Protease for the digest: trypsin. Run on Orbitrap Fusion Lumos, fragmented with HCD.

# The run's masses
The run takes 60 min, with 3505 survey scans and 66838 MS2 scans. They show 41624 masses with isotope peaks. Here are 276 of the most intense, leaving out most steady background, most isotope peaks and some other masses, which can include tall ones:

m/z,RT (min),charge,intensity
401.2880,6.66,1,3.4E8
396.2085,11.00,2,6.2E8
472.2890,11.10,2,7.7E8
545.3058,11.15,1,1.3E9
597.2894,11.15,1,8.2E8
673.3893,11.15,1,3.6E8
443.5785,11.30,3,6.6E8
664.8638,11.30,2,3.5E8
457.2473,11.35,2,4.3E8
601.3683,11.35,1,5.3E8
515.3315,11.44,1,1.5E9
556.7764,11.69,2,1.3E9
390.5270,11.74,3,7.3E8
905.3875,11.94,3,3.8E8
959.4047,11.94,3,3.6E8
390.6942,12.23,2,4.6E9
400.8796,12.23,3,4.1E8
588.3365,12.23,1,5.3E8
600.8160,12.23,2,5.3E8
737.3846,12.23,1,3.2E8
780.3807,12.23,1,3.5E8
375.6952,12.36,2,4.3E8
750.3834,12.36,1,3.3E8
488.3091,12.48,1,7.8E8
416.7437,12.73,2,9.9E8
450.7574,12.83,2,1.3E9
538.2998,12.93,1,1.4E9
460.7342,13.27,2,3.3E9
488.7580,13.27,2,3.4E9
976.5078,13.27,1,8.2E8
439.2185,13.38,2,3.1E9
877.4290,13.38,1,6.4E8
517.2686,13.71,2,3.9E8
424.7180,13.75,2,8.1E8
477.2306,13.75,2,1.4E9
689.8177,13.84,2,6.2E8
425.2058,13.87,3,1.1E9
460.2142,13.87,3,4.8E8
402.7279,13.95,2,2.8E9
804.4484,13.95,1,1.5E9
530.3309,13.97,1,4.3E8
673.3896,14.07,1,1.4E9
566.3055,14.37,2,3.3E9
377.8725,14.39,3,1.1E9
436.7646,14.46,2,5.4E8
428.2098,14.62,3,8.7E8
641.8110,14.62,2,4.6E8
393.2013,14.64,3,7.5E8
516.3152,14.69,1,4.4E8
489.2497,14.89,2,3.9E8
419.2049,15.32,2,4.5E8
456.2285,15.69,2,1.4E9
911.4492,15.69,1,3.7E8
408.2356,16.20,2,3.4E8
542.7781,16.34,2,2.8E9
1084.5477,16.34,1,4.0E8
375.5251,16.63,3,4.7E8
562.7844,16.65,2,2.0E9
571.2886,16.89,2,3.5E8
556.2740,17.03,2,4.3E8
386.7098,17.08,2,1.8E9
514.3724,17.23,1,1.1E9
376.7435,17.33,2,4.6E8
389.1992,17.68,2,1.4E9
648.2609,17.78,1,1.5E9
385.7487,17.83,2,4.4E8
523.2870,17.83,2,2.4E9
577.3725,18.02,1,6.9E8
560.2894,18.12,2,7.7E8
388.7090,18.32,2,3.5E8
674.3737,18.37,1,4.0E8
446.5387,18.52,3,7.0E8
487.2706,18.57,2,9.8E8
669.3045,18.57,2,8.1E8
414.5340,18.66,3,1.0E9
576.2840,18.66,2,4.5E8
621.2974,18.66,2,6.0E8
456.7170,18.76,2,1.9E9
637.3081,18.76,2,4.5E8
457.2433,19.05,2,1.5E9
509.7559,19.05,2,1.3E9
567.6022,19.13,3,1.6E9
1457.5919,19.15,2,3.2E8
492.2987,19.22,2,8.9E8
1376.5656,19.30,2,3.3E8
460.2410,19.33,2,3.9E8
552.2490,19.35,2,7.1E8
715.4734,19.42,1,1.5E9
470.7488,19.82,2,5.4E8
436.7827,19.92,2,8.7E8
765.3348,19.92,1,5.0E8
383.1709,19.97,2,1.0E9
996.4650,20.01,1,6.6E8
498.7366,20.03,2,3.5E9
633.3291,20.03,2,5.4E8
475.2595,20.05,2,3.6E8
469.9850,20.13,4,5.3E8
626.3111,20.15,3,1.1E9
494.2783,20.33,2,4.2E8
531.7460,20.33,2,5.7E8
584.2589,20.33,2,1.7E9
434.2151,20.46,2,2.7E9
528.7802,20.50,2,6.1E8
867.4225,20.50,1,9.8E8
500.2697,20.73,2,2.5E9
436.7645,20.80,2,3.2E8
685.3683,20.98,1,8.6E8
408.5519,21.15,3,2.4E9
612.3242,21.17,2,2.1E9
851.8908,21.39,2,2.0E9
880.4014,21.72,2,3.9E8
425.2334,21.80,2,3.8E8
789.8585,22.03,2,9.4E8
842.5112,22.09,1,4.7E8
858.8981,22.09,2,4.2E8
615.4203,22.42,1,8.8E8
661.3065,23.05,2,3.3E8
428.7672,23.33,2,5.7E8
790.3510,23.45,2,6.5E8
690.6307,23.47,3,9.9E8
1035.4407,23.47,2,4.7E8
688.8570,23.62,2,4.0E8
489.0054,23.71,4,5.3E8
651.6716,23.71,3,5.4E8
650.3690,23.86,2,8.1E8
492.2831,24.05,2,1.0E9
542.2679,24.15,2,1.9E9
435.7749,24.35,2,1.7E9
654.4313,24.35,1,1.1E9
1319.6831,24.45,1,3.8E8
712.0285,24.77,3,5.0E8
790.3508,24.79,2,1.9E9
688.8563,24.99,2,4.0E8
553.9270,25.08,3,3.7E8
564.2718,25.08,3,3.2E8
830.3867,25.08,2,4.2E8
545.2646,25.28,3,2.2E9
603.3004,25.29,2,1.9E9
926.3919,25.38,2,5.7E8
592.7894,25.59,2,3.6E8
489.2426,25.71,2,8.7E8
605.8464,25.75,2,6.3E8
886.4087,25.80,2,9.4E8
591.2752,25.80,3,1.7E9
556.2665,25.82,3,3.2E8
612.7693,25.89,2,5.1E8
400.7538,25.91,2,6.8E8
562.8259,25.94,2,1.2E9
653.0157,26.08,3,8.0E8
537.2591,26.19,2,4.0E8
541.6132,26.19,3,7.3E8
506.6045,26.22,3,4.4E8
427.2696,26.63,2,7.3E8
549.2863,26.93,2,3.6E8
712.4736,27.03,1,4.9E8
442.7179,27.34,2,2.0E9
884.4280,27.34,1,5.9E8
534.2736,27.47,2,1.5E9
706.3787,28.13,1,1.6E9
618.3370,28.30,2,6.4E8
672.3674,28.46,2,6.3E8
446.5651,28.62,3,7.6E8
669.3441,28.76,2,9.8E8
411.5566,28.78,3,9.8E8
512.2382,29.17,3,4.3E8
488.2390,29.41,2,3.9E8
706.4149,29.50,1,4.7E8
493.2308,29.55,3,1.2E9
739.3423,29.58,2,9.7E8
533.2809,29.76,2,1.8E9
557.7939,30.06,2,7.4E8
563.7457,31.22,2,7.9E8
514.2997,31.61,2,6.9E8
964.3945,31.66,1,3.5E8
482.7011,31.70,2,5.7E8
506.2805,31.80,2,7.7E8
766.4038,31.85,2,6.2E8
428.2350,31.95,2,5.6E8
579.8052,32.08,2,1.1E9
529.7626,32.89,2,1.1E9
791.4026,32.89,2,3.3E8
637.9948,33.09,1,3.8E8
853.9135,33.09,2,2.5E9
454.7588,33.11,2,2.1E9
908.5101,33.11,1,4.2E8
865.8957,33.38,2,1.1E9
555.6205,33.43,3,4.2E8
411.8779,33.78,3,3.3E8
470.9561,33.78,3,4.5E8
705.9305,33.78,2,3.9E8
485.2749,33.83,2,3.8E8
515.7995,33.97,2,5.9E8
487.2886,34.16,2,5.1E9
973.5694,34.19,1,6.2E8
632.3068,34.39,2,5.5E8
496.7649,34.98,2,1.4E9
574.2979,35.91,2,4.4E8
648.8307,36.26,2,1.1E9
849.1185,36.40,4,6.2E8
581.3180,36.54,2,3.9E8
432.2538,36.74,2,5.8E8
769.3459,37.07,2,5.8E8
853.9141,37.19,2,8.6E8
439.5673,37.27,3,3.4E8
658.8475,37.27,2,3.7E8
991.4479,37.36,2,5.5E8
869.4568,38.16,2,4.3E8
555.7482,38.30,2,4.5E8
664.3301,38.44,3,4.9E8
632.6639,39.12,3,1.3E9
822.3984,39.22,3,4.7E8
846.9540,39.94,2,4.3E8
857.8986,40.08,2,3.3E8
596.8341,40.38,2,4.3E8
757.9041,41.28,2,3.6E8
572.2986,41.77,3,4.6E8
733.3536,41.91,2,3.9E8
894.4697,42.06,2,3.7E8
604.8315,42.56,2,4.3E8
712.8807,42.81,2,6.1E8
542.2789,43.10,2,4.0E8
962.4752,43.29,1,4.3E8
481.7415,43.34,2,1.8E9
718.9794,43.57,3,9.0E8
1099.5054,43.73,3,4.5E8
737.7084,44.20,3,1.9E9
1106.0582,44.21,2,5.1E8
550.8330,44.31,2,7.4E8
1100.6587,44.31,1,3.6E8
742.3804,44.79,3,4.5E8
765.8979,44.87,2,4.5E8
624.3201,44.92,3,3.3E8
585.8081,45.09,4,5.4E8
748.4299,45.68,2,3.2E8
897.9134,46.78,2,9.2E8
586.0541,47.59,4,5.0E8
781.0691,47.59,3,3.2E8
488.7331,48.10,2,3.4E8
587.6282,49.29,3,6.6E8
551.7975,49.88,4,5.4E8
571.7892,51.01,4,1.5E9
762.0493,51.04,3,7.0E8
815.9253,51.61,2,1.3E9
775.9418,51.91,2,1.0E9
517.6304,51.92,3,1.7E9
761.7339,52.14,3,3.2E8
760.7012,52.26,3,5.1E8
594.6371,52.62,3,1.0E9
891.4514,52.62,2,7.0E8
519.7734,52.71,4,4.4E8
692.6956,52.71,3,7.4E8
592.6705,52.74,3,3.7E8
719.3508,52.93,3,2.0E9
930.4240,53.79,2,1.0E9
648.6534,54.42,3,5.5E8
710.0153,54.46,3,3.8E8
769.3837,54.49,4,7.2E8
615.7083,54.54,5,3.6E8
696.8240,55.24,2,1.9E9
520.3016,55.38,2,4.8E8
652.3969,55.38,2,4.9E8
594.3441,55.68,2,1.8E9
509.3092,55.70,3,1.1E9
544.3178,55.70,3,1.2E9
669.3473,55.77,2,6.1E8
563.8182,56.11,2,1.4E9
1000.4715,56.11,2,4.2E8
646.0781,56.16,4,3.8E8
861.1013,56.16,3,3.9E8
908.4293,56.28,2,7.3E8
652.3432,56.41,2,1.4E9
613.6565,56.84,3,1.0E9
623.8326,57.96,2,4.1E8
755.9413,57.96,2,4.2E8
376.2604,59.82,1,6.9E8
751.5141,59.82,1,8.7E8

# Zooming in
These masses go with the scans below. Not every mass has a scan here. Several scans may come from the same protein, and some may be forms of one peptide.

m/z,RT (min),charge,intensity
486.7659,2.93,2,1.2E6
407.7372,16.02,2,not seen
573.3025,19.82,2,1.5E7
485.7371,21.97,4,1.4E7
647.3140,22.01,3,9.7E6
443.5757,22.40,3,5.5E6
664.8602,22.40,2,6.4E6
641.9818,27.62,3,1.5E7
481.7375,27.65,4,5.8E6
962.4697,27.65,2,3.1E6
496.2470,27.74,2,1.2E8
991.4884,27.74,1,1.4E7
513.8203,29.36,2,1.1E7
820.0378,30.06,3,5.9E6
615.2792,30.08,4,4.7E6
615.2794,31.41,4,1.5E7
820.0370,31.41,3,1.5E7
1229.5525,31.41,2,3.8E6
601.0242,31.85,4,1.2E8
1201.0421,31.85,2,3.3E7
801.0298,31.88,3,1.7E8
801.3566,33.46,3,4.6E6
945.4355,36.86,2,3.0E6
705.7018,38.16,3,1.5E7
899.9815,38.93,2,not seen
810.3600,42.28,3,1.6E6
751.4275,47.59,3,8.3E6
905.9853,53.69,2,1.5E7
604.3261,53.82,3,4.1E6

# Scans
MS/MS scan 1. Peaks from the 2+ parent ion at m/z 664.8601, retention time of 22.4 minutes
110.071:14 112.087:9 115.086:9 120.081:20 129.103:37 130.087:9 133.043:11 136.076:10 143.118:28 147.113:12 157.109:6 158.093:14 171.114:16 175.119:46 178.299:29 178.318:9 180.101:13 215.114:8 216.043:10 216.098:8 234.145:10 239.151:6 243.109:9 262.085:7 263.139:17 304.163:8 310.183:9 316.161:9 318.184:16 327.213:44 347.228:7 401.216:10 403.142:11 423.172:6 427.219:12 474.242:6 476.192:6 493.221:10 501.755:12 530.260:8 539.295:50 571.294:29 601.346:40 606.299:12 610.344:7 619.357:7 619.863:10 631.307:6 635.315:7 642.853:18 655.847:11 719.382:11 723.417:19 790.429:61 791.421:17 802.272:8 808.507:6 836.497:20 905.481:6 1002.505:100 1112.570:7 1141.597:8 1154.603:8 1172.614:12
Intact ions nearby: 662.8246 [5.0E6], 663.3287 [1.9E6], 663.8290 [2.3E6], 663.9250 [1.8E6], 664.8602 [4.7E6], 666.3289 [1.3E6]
Best candidate: AVRPDAIIC[Carbamidomethyl]TGR
Assignment confidence: 99%
Peak assignments: 112.087: imm(R-NH3); 133.043: imm(C(cam)); 143.118: a2; 157.109: y1-H2O; 158.093: y1-NH3; 171.114: b2; 175.119: y1; 215.114: y2-NH3; 262.085: int(C[Carbamidomethyl]T); 316.161: y3-NH3; 327.213: b3; 476.192: y4-NH3; 493.221: y4; 501.755: y9²⁺; 539.295: b5; 571.294: y10-NH3²⁺; 606.299: y5; 655.847: parent-H2O²⁺; 719.382: y6; 723.417: b7; 790.429: y7; 808.507: a8; 836.497: b8; 1002.505: y9; 1154.603: b11

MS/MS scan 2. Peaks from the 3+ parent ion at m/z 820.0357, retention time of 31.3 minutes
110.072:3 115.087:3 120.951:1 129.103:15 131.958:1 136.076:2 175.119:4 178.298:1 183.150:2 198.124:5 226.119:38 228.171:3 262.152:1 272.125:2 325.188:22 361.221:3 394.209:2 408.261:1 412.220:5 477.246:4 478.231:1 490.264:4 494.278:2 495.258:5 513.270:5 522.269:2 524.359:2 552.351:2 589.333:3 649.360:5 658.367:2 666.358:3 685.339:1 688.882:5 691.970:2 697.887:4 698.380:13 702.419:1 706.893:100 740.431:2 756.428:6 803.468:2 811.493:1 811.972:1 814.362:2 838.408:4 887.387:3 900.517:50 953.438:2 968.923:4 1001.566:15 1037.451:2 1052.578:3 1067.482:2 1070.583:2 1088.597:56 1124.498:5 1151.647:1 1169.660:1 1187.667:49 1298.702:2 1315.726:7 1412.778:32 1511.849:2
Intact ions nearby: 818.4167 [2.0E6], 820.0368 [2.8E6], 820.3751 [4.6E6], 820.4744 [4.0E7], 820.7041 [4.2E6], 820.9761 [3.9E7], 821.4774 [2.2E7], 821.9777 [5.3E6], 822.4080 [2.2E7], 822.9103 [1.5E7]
Best candidate: VDGLHYFSD[Carbamidomethyl]DKGNDGDQTYVR
Assignment confidence: 15%
Also possible: VDGLHYFSDD[Carbamidomethyl]KGNDGDQTYVR [15%]; VDGLHYFSDDK[Carbamidomethyl]GNDGDQTYVR [5%]
Localization is not certain.
Peak assignments for the leading candidate: 110.072: imm(H); 136.076: imm(Y); 175.119: y1; 272.125: b3; 522.269: b5; 666.358: y5; 685.339: b6; 814.362: parent-NH3³⁺; 838.408: y7; 887.387: y15²⁺; 953.438: y8; 968.923: y16²⁺; 1037.451: y17²⁺; 1067.482: y9; 1124.498: y10

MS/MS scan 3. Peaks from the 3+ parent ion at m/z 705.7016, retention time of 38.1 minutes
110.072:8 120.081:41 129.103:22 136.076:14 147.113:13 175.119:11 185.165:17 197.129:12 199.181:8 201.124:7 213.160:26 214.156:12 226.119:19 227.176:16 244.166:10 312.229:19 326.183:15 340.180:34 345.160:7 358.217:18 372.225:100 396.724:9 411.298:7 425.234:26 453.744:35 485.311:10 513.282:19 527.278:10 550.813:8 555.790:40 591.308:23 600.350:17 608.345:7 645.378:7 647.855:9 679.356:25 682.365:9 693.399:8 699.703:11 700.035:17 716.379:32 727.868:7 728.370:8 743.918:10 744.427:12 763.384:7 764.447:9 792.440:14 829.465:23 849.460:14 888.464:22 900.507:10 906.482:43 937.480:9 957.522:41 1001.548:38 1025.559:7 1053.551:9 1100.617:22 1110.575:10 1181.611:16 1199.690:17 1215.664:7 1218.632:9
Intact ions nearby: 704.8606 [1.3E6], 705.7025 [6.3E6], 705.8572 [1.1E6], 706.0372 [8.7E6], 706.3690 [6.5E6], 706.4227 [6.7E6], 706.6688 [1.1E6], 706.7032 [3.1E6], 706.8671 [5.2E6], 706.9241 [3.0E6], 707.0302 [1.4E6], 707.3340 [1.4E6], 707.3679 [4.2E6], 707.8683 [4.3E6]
Best candidate: QIEEETGLTIEQVKDINR
Assignment confidence: 90%
Peak assignments: 175.119: y1; 214.156: a2; 608.345: y10²⁺; 645.378: y5; 693.399: y12²⁺; 699.703: parent-H2O³⁺; 700.035: parent-NH3³⁺; 743.918: y13²⁺; 744.427: y6; 937.480: y16²⁺; 1001.548: y8; 1215.664: y10

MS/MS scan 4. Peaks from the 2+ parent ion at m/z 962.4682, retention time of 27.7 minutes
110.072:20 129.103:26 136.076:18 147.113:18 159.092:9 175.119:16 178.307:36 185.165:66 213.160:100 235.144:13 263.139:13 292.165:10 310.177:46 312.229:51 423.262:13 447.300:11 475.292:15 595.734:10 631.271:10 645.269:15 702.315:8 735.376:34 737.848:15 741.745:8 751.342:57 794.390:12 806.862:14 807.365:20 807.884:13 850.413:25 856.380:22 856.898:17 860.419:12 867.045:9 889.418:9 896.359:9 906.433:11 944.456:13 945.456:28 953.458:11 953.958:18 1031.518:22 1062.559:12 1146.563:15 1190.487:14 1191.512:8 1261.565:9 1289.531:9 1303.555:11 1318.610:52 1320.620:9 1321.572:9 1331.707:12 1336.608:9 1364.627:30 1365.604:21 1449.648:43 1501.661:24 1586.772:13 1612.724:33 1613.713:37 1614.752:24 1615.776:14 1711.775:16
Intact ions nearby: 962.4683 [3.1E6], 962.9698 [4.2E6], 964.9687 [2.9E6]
Best candidate: LVVYMGDDERGEHIYK
Assignment confidence: 99%
Peak assignments: 110.072: imm(H); 129.103: y1-H2O; 136.076: imm(Y); 147.113: y1; 185.165: a2; 213.160: b2; 235.144: int(VY-CO); 263.139: int(VY); 292.165: y2-H2O; 310.177: y2; 312.229: b3; 423.262: y3; 447.300: a4; 475.292: b4; 751.342: b13²⁺; 806.862: y13²⁺; 807.365: y13²⁺+i; 807.884: b14²⁺; 856.380: y14²⁺; 889.418: b15²⁺; 953.458: parent-H2O²⁺; 953.958: parent-NH3²⁺; 1031.518: y8; 1146.563: y9; 1261.565: y10; 1318.610: y11; 1364.627: b12; 1449.648: y12; 1501.661: b13; 1586.772: a14; 1612.724: y13; 1614.752: b14; 1711.775: y14

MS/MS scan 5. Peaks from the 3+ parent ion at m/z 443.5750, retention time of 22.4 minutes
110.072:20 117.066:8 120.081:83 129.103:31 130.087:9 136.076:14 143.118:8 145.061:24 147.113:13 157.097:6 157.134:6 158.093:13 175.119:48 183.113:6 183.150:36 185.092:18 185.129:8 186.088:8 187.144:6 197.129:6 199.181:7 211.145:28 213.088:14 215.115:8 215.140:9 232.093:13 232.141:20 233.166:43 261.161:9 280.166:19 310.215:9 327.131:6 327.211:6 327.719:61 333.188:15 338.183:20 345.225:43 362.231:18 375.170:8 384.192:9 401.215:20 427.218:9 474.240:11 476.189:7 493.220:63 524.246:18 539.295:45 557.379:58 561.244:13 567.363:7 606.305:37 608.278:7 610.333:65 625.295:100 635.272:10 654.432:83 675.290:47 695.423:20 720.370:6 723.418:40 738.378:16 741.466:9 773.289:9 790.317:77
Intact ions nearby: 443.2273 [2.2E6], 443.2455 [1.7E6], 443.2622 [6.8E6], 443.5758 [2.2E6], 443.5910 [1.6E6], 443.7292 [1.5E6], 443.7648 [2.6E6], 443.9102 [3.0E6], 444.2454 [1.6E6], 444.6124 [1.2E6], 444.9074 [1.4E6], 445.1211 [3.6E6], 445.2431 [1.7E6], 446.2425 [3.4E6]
The same neutral mass as scan 1, in a different charge state and at about the same time. Recurring here: that scan's b3, b5, b7, y1, y4 and y5.
Best candidate: AVRPDAIIC[Carbamidomethyl]TGR
Assignment confidence: 99%
Peak assignments: 143.118: a2; 158.093: y1-NH3; 175.119: y1; 215.115: y2-NH3; 232.141: y2; 327.211: b3; 333.188: y3; 375.170: int(IC[Carbamidomethyl]T); 476.189: y4-NH3; 493.220: y4; 539.295: b5; 606.305: y5; 610.333: b6; 695.423: a7; 723.418: b7
Further peaks fit a co-eluting peptide: SGSPLVIGR [z=2] - 145.061: b2; 232.093: b3; 345.225: y3; 557.379: y5; 654.432: y6; 741.466: y7

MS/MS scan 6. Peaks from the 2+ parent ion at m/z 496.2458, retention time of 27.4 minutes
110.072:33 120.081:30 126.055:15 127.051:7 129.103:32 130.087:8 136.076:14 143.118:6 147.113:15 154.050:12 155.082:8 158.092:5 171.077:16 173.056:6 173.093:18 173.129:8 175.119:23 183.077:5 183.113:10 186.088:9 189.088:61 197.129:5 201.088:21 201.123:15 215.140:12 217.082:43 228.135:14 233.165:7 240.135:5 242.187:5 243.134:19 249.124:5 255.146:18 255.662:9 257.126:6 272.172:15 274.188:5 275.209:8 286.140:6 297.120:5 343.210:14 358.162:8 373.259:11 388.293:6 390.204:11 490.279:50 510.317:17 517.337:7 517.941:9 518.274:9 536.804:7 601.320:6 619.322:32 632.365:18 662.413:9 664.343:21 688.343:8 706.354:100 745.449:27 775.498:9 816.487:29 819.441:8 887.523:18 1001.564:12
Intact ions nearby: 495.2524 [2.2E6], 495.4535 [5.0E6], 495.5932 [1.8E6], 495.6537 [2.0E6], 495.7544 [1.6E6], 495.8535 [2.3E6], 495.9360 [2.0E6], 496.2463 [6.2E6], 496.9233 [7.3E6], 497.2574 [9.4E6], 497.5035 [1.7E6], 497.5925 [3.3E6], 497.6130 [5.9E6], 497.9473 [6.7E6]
Best candidate: GDISQ[Deamidated]FAPR
Assignment confidence: 99%
Peak assignments: 120.081: imm(F); 158.092: y1-NH3; 173.056: b2; 175.119: y1; 255.146: y2-NH3; 272.172: y2; 286.140: b3; 343.210: y3; 490.279: y4; 619.322: y5; 688.343: y6-H2O; 706.354: y6; 819.441: y7

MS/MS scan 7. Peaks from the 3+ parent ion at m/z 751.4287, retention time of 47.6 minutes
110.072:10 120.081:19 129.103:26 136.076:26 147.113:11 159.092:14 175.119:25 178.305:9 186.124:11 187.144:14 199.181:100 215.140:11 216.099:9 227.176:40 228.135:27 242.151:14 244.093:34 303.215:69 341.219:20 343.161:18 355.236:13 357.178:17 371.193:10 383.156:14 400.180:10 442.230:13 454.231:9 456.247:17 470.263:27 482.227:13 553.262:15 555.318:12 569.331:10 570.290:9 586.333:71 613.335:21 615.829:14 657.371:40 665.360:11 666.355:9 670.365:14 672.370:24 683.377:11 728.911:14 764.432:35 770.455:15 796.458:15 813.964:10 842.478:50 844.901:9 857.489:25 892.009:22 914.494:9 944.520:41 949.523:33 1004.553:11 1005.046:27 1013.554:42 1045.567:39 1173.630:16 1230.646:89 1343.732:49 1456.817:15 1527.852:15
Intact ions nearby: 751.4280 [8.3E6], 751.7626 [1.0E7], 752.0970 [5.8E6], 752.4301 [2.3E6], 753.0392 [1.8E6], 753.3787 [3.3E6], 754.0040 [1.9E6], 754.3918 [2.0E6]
Best candidate: IIQDVGVAIIGQTSSLAPADKR
Assignment confidence: 99%
Peak assignments: 175.119: y1; 199.181: a2; 216.099: int(QD-CO); 227.176: b2; 228.135: int(GVA); 242.151: int(IQ); 244.093: int(QD); 303.215: y2; 341.219: int(GVAI); 343.161: int(QDV); 355.236: b3; 357.178: int(IQD); 371.193: int(DVGV); 456.247: int(IQDV); 470.263: b4; 569.331: b5; 586.333: y5; 615.829: y12²⁺; 657.371: y6; 672.370: y13²⁺; 728.911: y14²⁺; 764.432: y15²⁺; 770.455: y7; 796.458: b8; 813.964: y16²⁺; 842.478: y17²⁺; 857.489: y8; 892.009: y18²⁺; 944.520: y9; 949.523: y19²⁺; 1004.553: y20-H2O²⁺; 1005.046: y20-NH3²⁺; 1013.554: y20²⁺; 1045.567: y10; 1173.630: y11; 1230.646: y12; 1343.732: y13; 1456.817: y14; 1527.852: y15

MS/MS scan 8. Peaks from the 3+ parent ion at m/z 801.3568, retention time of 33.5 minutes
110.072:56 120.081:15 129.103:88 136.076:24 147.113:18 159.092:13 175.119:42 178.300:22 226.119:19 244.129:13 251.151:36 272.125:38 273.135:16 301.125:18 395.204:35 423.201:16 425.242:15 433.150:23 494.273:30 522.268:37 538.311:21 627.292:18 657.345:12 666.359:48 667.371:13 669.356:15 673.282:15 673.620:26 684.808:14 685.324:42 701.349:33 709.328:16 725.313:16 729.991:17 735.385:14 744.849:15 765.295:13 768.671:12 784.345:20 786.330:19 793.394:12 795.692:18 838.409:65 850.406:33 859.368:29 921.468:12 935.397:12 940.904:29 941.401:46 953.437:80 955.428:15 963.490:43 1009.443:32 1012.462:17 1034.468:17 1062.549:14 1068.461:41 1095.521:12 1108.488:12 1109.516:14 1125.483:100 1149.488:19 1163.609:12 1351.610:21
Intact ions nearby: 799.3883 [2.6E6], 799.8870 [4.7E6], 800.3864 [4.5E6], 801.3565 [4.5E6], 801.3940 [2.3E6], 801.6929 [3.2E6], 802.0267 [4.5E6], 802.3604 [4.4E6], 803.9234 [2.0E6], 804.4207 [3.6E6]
Best candidate: VDGLHYFSDDKGN[Deamidated]DGDQTYVR
Assignment confidence: 99%
Peak assignments: 110.072: imm(H); 120.081: imm(F); 136.076: imm(Y); 175.119: y1; 244.129: a3; 251.151: int(LH); 272.125: b3; 423.201: int(DGLH); 494.273: a5; 522.268: b5; 627.292: y11²⁺; 666.359: y5; 684.808: y12²⁺; 725.313: b13²⁺; 729.991: y19³⁺; 838.409: y7; 859.368: y15²⁺; 940.904: y16²⁺; 941.401: y16²⁺+i; 953.437: y8; 1009.443: y17²⁺; 1034.468: b9; 1068.461: y9; 1125.483: y10; 1149.488: b10

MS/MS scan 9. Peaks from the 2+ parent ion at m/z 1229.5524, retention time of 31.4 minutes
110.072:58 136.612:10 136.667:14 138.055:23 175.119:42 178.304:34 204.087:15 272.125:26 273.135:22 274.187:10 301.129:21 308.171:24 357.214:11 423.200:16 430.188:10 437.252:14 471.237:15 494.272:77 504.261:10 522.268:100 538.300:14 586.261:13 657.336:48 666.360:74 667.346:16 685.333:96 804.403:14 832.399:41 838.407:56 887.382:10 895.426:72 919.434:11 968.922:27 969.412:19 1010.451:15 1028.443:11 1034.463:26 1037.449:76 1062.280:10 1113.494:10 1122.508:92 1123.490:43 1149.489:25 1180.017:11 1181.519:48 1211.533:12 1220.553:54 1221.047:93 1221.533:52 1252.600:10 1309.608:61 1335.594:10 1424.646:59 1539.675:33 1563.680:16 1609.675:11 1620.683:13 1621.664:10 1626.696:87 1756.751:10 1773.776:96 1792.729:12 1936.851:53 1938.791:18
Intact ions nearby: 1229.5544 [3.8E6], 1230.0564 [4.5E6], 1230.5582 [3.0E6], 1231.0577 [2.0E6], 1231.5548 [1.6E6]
Against scan 8, this peptide measures about 56.04 Da heavier. Recurring here: scan 8's b3, b5, b9, b10, y1 and y5. Shifted by that mass, divided by the ion's charge: that scan's y10 to 1181.519, y15²⁺ to 887.382, y16²⁺ to 968.922, y17²⁺ to 1037.449.
Best candidate: VDGLHYFSDDKGNDGD[Carbamidomethyl]QTYVR
Assignment confidence: 55%
Also possible: VDGLHYFSDDKGND[Carbamidomethyl]GDQTYVR [30%]
Localization is not certain.
Peak assignments for the leading candidate: 110.072: imm(H); 175.119: y1; 272.125: b3; 273.135: int(HY-CO); 274.187: y2; 301.129: int(HY); 308.171: int(GLH); 423.200: int(DGLH); 437.252: y3; 471.237: int(GLHY); 494.272: a5; 504.261: b5-H2O; 522.268: b5; 538.300: y4; 657.336: a6; 666.360: y5; 685.333: b6; 804.403: a7; 832.399: b7; 838.407: y6; 887.382: y15²⁺; 895.426: y7; 919.434: b8; 968.922: y16²⁺; 1010.451: y8; 1028.443: y17-H2O²⁺; 1034.463: b9; 1037.449: y17²⁺; 1113.494: y19-H2O²⁺; 1122.508: y19²⁺; 1149.489: b10; 1180.017: y20²⁺; 1181.519: y10; 1220.553: parent-H2O²⁺; 1221.047: parent-NH3²⁺; 1309.608: y11; 1424.646: y12; 1539.675: y13; 1563.680: b14; 1609.675: y14-NH3; 1620.683: b15; 1626.696: y14; 1756.751: y15-NH3; 1773.776: y15; 1792.729: b16; 1936.851: y16

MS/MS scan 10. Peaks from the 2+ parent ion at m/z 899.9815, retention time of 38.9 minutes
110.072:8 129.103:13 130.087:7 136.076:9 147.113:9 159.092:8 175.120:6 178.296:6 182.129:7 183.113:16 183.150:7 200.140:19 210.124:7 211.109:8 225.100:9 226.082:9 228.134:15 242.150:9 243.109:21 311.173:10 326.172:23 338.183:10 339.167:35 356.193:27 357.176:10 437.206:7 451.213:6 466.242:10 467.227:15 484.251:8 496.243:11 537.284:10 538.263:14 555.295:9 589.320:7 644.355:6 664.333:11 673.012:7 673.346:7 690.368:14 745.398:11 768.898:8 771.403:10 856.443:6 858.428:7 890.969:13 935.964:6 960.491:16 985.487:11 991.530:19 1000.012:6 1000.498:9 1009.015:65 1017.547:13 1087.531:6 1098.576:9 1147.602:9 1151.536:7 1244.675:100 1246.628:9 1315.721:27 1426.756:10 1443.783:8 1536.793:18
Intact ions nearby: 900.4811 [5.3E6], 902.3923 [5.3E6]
Best candidate: no peptide assigned

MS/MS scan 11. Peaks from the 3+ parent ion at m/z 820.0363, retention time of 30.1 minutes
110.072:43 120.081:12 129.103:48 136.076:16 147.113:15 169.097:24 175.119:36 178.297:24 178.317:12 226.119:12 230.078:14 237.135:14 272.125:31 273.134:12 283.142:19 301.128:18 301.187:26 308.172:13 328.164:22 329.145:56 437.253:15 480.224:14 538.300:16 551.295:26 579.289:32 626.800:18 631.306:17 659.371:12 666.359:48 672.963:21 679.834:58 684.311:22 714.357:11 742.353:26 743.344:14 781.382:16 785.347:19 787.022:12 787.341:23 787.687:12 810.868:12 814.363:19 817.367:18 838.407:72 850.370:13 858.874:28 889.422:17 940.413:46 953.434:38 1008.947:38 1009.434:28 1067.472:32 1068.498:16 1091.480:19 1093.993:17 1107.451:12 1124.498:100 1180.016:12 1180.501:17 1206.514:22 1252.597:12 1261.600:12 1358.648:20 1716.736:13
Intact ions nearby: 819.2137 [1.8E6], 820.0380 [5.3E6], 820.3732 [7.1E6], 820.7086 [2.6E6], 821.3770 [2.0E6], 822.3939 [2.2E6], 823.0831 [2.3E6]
Compared with scan 8, the neutral mass is about 56.04 Da heavier. The peaks in common include that scan's y1, y5, y7 and y8. Moved by the same mass: scan 8's y9 to 1124.498 (y10 here).
Best candidate: VD[Carbamidomethyl]GLHYFSDDKGNDGDQTYVR
Assignment confidence: 85%
Peak assignments: 110.072: imm(H); 120.081: imm(F); 136.076: imm(Y); 175.119: y1; 230.078: int(D[Carbamidomethyl]G); 272.125: b2; 273.134: int(HY-CO); 301.128: int(HY); 308.172: int(GLH); 329.145: b3; 437.253: y3; 480.224: int(D[Carbamidomethyl]GLH); 538.300: y4; 551.295: a5; 579.289: b5; 626.800: y11²⁺; 666.359: y5; 684.311: y12²⁺; 714.357: a6; 742.353: b6; 781.382: y6; 785.347: y14²⁺; 814.363: parent-NH3³⁺; 838.407: y7; 850.370: y15-NH3²⁺; 858.874: y15²⁺; 889.422: b7; 940.413: y16²⁺; 953.434: y8; 1008.947: y17²⁺; 1067.472: y9; 1091.480: b9; 1093.993: y19²⁺; 1124.498: y10; 1180.016: y20²⁺; 1206.514: b10; 1252.597: y11; 1716.736: y15

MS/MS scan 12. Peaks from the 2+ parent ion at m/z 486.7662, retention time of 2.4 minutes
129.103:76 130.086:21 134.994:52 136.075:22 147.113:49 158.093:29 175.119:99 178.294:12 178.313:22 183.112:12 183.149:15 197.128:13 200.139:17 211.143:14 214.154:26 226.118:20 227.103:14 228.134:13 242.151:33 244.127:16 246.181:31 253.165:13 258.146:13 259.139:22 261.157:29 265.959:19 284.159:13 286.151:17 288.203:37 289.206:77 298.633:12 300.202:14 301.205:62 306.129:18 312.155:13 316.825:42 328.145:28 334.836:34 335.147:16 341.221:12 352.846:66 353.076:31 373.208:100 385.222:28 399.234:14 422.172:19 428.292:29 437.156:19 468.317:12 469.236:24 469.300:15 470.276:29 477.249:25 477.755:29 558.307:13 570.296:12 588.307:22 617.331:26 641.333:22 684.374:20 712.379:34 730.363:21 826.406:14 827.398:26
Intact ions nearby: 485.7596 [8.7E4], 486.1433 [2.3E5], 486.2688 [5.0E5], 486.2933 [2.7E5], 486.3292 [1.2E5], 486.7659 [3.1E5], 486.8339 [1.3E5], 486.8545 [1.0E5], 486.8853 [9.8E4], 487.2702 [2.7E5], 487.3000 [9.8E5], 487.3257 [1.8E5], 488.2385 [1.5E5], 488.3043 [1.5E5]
Best candidate: IRN[Deamidated]GQAANK
Assignment confidence: 98%
Peak assignments: 129.103: y1-H2O; 130.086: y1-NH3; 147.113: y1; 244.127: y2-NH3; 253.165: b2-NH3; 261.157: y2; 286.151: y6-NH3²⁺; 385.222: b3; 477.755: parent-H2O²⁺; 570.296: b5; 588.307: y6; 641.333: b6; 684.374: a7; 712.379: b7; 826.406: b8

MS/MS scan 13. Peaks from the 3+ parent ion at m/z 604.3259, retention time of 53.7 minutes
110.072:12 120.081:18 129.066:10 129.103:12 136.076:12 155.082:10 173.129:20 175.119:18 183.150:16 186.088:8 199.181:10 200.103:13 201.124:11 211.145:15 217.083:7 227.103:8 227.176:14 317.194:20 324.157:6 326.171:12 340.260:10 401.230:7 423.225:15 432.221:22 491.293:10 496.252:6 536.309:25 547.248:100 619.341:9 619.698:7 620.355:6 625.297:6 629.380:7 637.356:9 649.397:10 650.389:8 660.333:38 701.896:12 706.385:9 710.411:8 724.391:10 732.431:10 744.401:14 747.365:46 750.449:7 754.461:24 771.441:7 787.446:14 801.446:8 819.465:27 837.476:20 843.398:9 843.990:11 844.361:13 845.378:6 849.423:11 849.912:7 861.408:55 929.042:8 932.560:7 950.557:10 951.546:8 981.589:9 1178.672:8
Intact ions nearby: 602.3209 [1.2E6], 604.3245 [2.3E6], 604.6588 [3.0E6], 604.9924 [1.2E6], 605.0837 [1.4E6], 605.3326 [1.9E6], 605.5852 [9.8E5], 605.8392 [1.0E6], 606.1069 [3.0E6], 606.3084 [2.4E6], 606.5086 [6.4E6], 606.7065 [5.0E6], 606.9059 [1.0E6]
Best candidate: IPPEVLTSLNSIDDAAR
Assignment confidence: 99%
Peak assignments: 173.129: int(SL-CO); 175.119: y1; 183.150: a2; 201.124: int(SL); 211.145: b2; 227.103: int(PE); 317.194: y3; 324.157: int(PPE); 326.171: int(PEV); 423.225: int(PPEV); 432.221: y4; 536.309: b5; 547.248: y5; 637.356: int(PPEVLT); 649.397: b6; 660.333: y6; 732.431: b7-H2O; 747.365: y7; 819.465: b8-H2O; 837.476: b8; 843.398: y8-H2O; 861.408: y8; 950.557: b9

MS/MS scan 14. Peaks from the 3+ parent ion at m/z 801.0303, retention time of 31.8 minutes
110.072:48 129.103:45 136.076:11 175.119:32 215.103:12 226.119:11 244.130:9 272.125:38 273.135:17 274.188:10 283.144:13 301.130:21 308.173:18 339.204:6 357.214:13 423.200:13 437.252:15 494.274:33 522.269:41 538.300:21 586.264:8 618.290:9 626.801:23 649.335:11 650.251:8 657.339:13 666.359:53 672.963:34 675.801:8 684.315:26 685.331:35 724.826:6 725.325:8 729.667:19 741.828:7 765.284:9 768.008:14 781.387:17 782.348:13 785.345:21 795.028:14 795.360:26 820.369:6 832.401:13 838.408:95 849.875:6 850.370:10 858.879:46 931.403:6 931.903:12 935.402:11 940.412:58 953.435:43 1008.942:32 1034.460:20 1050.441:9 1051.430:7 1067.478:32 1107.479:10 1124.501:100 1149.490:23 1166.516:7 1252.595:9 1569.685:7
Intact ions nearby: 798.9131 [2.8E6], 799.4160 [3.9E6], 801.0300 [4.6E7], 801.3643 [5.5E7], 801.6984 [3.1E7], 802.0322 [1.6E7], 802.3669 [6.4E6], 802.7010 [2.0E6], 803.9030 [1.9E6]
Against scan 11, the neutral mass is about 57.02 Da lighter. The peaks in common include that scan's y10, y11, y11²⁺, y12²⁺, y14²⁺, y15²⁺, y16²⁺ and y17²⁺. Moved by the same mass: scan 11's b2 to 215.103, b3 to 272.125, b5 to 522.269, b6 to 685.331, b7 to 832.401.
Best candidate: VDGLHYFSDDKGNDGDQTYVR
Assignment confidence: 99%
Peak assignments: 110.072: imm(H); 136.076: imm(Y); 175.119: y1; 215.103: b2; 244.130: a3; 272.125: b3; 273.135: int(HY-CO); 274.188: y2; 301.130: int(HY); 308.173: int(GLH); 423.200: int(DGLH); 437.252: y3; 494.274: a5; 522.269: b5; 538.300: y4; 618.290: y11-NH3²⁺; 626.801: y11²⁺; 649.335: y5-NH3; 657.339: a6; 666.359: y5; 675.801: y12-NH3²⁺; 684.315: y12²⁺; 685.331: b6; 724.826: b13²⁺; 725.325: b13²⁺+i; 729.667: y19³⁺; 741.828: y13²⁺; 768.008: y20³⁺; 781.387: y6; 782.348: b14²⁺; 785.345: y14²⁺; 795.028: parent-H2O³⁺; 795.360: parent-NH3³⁺; 832.401: b7; 838.408: y7; 849.875: y15-H2O²⁺; 850.370: y15-NH3²⁺; 858.879: y15²⁺; 931.403: y16-H2O²⁺; 931.903: y16-NH3²⁺; 940.412: y16²⁺; 953.435: y8; 1008.942: y17²⁺; 1034.460: b9; 1067.478: y9; 1107.479: y10-NH3; 1124.501: y10; 1149.490: b10; 1252.595: y11; 1569.685: y14

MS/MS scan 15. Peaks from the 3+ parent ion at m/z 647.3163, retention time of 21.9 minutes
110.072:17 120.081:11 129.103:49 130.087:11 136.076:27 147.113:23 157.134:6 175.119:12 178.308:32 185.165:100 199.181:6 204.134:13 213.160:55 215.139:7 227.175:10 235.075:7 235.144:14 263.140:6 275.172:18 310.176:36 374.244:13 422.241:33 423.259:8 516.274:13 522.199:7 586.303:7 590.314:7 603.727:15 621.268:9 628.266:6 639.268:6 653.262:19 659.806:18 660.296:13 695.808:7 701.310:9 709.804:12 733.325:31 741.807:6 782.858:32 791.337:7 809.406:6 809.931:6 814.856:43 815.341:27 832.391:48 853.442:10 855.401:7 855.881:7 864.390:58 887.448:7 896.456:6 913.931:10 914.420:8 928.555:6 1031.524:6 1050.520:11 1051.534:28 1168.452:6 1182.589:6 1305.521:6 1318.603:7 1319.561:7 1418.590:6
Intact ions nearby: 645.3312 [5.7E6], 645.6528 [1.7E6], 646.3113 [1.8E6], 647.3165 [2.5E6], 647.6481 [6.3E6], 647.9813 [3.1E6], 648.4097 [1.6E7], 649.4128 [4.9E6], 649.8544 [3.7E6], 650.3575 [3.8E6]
Compared with scan 4, this peptide measures about 16.01 Da heavier. Shared peaks include scan 4's b2, y1, y2, y3, y8 and y11. Moved by the same mass, divided by the ion's charge: that scan's y13²⁺ to 814.856, y14²⁺ to 864.390.
Best candidate: LVVYM[Oxidation]GDDERGEHIYK
Assignment confidence: 99%
Peak assignments: 110.072: imm(H); 129.103: y1-H2O; 130.087: y1-NH3; 136.076: imm(Y); 147.113: y1; 185.165: a2; 213.160: b2; 235.144: int(VY-CO); 263.140: int(VY); 310.176: y2; 423.259: y3; 659.806: y11²⁺; 733.325: y12²⁺; 782.858: y13-CH4SO²⁺; 814.856: y13²⁺; 832.391: y14-CH4SO²⁺; 855.881: y14-NH3²⁺; 864.390: y14²⁺; 913.931: y15²⁺; 1031.524: y8; 1318.603: y11

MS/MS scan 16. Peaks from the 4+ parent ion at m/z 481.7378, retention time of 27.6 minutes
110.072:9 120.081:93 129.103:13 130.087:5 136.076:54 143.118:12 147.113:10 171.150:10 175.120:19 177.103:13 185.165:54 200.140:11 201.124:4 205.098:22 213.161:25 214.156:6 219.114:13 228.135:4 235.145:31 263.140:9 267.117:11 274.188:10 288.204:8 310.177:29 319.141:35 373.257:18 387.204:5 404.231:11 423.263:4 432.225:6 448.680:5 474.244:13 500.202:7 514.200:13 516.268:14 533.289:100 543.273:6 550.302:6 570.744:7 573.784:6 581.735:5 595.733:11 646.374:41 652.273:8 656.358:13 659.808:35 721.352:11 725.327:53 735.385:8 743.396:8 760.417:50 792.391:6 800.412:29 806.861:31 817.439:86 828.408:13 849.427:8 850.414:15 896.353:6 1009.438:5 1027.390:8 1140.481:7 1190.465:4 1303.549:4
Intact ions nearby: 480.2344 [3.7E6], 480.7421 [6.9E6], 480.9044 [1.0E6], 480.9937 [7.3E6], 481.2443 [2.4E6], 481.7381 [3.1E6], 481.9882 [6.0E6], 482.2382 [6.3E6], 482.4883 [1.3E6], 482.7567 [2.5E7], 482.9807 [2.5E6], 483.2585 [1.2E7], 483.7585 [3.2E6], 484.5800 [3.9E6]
Same neutral mass as scan 4, in a different charge state and at about the same time. The peaks in common include that scan's b2, y1, y2, y3 and y13²⁺.
Best candidate: LVVYMGDDERGEHIYK
Assignment confidence: 99%
Peak assignments: 110.072: imm(H); 129.103: y1-H2O; 130.087: y1-NH3; 136.076: imm(Y); 147.113: y1; 185.165: a2; 213.161: b2; 310.177: y2; 423.263: y3; 516.268: y8²⁺; 573.784: y9²⁺; 659.808: y11²⁺; 725.327: y12²⁺; 806.861: y13²⁺

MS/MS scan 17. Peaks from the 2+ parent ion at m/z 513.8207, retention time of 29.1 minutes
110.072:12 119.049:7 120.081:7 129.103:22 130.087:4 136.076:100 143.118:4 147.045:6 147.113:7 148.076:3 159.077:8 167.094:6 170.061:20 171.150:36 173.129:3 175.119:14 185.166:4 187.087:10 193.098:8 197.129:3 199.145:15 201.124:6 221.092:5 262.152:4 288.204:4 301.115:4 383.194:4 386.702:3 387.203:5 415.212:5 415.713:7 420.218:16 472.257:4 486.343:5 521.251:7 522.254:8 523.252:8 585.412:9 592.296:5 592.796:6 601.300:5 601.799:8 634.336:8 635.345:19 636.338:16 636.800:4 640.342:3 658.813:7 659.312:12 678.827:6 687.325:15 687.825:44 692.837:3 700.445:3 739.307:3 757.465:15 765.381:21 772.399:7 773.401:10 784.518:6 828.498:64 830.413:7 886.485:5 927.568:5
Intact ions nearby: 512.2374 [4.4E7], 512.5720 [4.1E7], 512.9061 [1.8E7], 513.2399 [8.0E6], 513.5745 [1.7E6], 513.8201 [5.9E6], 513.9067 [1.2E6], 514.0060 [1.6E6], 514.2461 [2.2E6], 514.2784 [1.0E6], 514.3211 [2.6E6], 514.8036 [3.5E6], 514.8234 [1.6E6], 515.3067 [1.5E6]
Best candidate: VVAGDVVVIR
Assignment confidence: 99%
Peak assignments: 171.150: a2; 175.119: y1; 199.145: b2; 288.204: y2; 486.343: y4; 585.412: y5; 700.445: y6; 757.465: y7; 828.498: y8; 927.568: y9

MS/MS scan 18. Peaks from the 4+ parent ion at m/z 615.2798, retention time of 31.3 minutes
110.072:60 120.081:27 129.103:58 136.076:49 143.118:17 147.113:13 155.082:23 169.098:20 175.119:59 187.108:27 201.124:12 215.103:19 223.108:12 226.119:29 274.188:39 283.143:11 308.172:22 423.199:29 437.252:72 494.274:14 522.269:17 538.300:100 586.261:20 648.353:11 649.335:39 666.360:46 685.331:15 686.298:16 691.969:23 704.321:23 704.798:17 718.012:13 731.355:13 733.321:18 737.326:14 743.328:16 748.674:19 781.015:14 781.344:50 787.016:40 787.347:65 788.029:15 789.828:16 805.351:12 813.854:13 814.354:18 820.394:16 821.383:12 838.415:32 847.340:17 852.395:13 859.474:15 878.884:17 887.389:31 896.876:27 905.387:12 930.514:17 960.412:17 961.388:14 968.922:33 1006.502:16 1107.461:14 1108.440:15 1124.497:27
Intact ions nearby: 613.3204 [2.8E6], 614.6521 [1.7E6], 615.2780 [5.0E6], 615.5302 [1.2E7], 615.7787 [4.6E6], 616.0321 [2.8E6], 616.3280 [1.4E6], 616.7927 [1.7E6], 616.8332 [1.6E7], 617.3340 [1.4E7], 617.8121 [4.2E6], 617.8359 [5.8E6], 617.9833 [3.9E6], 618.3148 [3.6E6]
Best candidate: VDGLHYFSDD[Carbamidomethyl]KGNDGDQTYVR
Assignment confidence: 25%
Also possible: VDGLHYFSD[Carbamidomethyl]DKGNDGDQTYVR [25%]; VDGLHYFSDDK[Carbamidomethyl]GNDGDQTYVR [10%]; VDGLHYFSDDKGND[Carbamidomethyl]GDQTYVR [10%]
Localization is not certain.
Peak assignments for the leading candidate: 110.072: imm(H); 120.081: imm(F); 136.076: imm(Y); 175.119: y1; 187.108: a2; 215.103: b2; 274.188: y2; 308.172: int(GLH); 423.199: int(DGLH); 437.252: y3; 494.274: a5; 522.269: b5; 538.300: y4; 648.353: y5-H2O; 649.335: y5-NH3; 666.360: y5; 685.331: b6; 691.969: y17³⁺; 748.674: y19³⁺; 787.016: y20³⁺; 787.347: y20³⁺+i; 813.854: y14²⁺; 814.354: y14²⁺+i; 820.394: y7-H2O; 821.383: y7-NH3; 838.415: y7; 878.884: y15-NH3²⁺; 887.389: y15²⁺; 896.876: b16²⁺; 960.412: y16-NH3²⁺; 968.922: y16²⁺; 1124.497: y10

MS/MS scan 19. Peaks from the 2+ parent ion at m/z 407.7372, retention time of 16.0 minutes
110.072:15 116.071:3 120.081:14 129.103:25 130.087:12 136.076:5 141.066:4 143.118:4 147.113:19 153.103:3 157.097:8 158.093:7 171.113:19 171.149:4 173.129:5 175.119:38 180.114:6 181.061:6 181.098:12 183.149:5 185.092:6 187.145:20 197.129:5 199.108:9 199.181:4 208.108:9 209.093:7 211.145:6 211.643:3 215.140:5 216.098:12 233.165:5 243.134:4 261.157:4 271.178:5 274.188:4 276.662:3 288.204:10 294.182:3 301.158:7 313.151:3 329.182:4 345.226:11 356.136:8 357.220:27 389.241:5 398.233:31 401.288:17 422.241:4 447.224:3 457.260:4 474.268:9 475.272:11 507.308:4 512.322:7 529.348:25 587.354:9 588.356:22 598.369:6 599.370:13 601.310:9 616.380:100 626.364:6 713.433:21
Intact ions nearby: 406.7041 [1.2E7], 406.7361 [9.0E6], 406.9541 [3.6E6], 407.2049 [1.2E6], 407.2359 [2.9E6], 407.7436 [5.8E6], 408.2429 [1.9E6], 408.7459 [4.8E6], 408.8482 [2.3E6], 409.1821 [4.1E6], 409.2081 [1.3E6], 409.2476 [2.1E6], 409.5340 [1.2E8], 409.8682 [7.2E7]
Best candidate: SQPLLEK
Assignment confidence: 90%
Peak assignments: 129.103: y1-H2O; 130.087: y1-NH3; 147.113: y1; 216.098: b2; 313.151: b3; 389.241: y3

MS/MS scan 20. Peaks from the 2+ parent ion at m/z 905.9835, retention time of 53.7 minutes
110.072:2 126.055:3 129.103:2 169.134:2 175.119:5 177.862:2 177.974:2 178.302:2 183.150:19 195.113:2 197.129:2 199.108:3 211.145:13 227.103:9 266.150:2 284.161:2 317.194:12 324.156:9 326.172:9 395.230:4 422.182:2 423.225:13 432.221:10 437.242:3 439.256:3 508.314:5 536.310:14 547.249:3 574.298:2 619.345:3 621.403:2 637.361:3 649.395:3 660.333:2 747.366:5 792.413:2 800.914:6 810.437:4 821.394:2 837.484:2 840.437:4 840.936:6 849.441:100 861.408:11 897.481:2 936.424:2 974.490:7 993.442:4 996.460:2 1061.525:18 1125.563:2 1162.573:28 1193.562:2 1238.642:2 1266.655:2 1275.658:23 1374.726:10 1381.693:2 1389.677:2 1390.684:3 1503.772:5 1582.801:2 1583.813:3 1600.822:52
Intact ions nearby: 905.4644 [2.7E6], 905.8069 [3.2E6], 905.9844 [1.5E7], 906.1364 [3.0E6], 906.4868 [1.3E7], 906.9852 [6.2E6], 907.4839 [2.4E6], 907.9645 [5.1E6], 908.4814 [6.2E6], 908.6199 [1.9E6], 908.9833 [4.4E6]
Same neutral mass as scan 13, at another charge and at about the same time. Recurring here: that scan's b6, y1, y3, y4, y5, y6, y7 and y8.
Best candidate: IPPEVLTSLNSIDDAAR
Assignment confidence: 99%
Peak assignments: 175.119: y1; 183.150: a2; 195.113: int(PP); 199.108: int(PE-CO); 211.145: b2; 227.103: int(PE); 317.194: y3; 324.156: int(PPE); 326.172: int(PEV); 423.225: int(PPEV); 432.221: y4; 437.242: b4; 439.256: int(PEVL); 508.314: a5; 536.310: b5; 547.249: y5; 621.403: a6; 637.361: int(PPEVLT); 649.395: b6; 660.333: y6; 747.366: y7; 800.914: y15²⁺; 840.437: y16-H2O²⁺; 840.936: y16-NH3²⁺; 849.441: y16²⁺; 861.408: y8; 974.490: y9; 1061.525: y10; 1162.573: y11; 1275.658: y12; 1374.726: y13; 1503.772: y14; 1582.801: y15-H2O; 1583.813: y15-H2O+i; 1600.822: y15

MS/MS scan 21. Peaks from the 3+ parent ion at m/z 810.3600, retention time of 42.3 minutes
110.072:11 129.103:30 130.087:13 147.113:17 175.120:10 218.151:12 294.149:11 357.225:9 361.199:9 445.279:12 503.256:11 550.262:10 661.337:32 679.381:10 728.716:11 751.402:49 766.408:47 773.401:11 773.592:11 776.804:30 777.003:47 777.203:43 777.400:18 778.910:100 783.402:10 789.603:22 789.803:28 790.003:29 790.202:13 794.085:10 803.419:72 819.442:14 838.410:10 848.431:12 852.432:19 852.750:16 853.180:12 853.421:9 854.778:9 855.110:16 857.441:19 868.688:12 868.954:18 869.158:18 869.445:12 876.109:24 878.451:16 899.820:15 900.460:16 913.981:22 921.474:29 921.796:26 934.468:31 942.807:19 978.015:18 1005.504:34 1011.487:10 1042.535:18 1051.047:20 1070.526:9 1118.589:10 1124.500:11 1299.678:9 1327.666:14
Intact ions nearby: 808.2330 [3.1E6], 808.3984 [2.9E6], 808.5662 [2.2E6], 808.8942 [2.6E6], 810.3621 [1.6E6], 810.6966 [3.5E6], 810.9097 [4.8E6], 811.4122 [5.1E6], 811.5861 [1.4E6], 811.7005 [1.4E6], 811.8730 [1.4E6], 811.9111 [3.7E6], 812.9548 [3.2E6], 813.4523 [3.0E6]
Best candidate: [Formyl]-VDGLHYFSDDKGNDGDQTYVR
Assignment confidence: 35%
Peak assignments: 110.072: imm(H); 175.120: y1; 550.262: b5; 838.410: y7; 1124.500: y10

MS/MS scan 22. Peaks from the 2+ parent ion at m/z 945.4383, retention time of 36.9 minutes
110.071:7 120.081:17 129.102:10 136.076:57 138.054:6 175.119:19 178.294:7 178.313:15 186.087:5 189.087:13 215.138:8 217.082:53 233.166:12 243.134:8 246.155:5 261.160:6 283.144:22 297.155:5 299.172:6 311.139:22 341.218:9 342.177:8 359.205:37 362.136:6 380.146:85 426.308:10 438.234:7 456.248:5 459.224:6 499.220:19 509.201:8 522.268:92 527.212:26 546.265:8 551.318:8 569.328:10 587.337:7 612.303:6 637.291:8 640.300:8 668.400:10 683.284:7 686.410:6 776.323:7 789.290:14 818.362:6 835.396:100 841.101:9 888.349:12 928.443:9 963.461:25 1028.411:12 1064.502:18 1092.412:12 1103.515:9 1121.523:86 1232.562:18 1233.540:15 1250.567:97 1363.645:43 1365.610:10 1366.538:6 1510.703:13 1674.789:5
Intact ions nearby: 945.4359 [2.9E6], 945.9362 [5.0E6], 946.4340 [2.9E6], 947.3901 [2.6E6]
Best candidate: SEYFIEGTQPTDYPSR
Assignment confidence: 99%
Peak assignments: 120.081: imm(F); 136.076: imm(Y); 175.119: y1; 189.087: a2; 215.138: int(IE-CO); 217.082: b2; 233.166: int(FI-CO); 243.134: int(IE); 261.160: int(FI); 283.144: int(YF-CO); 311.139: int(YF); 342.177: y3-NH3; 359.205: y3; 362.136: b3-H2O; 380.146: b3; 499.220: a4; 509.201: b4-H2O; 522.268: y4; 527.212: b4; 612.303: a5; 637.291: y5; 640.300: b5; 818.362: y7-NH3; 835.396: y7; 963.461: y8; 1064.502: y9; 1103.515: y10-H2O; 1121.523: y10; 1232.562: y11-H2O; 1233.540: y11-NH3; 1250.567: y11; 1363.645: y12

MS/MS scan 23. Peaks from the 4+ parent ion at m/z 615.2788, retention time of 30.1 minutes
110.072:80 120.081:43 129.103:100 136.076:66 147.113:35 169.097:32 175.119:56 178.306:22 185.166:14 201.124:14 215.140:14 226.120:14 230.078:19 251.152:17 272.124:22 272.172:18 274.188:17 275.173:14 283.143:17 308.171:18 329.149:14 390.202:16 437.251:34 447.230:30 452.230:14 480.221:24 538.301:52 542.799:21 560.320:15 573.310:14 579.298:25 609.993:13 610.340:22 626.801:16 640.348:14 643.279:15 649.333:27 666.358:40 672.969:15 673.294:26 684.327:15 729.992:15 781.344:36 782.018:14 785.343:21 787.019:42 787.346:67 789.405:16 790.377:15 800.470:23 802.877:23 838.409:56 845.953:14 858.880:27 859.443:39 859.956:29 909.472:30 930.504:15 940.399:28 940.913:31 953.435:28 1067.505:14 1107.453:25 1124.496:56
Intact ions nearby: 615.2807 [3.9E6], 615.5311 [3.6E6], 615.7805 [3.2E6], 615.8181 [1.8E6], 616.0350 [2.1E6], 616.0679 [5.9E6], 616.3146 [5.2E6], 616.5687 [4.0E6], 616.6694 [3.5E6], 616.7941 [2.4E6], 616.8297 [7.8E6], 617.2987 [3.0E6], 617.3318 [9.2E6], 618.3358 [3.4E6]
Best candidate: [Carbamidomethyl]-VDGLHYFSDDKGNDGDQTYVR
Assignment confidence: 40%
Also possible: VD[Carbamidomethyl]GLHYFSDDKGNDGDQTYVR [30%]
Localization is not certain.
Peak assignments for the leading candidate: 110.072: imm(H); 120.081: imm(F); 129.103: a1; 136.076: imm(Y); 175.119: y1; 230.078: int(ND); 251.152: int(LH); 272.124: b2; 274.188: y2; 308.171: int(GLH); 329.149: b3; 437.251: y3; 538.301: y4; 579.298: b5; 626.801: y11²⁺; 649.333: y5-NH3; 666.358: y5; 672.969: y17³⁺; 785.343: y14²⁺; 838.409: y7; 858.880: y15²⁺; 940.399: y16²⁺; 953.435: y8; 1124.496: y10

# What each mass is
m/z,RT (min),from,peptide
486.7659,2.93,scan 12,IRN[Deamidated]GQAANK
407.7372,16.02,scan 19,SQPLLEK
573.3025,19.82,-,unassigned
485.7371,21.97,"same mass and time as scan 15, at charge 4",LVVYM[Oxidation]GDDERGEHIYK
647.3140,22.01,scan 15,LVVYM[Oxidation]GDDERGEHIYK
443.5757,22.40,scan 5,AVRPDAIIC[Carbamidomethyl]TGR
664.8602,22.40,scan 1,AVRPDAIIC[Carbamidomethyl]TGR
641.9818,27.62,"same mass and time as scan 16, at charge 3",LVVYMGDDERGEHIYK
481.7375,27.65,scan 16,LVVYMGDDERGEHIYK
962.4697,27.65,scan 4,LVVYMGDDERGEHIYK
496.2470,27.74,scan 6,GDISQ[Deamidated]FAPR
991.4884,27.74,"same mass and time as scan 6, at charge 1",GDISQ[Deamidated]FAPR
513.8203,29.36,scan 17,VVAGDVVVIR
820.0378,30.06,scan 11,VD[Carbamidomethyl]GLHYFSDDKGNDGDQTYVR
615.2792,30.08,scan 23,[Carbamidomethyl]-VDGLHYFSDDKGNDGDQTYVR (only a guess)
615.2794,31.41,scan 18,VDGLHYFSDD[Carbamidomethyl]KGNDGDQTYVR (only a guess)
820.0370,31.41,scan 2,VDGLHYFSD[Carbamidomethyl]DKGNDGDQTYVR (only a guess)
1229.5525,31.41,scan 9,VDGLHYFSDDKGNDGD[Carbamidomethyl]QTYVR (site uncertain)
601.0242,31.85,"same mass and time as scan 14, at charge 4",VDGLHYFSDDKGNDGDQTYVR
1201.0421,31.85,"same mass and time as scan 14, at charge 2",VDGLHYFSDDKGNDGDQTYVR
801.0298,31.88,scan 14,VDGLHYFSDDKGNDGDQTYVR
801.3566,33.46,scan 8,VDGLHYFSDDKGN[Deamidated]DGDQTYVR
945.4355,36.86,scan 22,SEYFIEGTQPTDYPSR
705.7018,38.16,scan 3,QIEEETGLTIEQVKDINR
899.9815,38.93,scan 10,unassigned
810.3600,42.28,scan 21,[Formyl]-VDGLHYFSDDKGNDGDQTYVR (only a guess)
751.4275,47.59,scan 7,IIQDVGVAIIGQTSSLAPADKR
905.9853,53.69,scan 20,IPPEVLTSLNSIDDAAR
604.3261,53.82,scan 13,IPPEVLTSLNSIDDAAR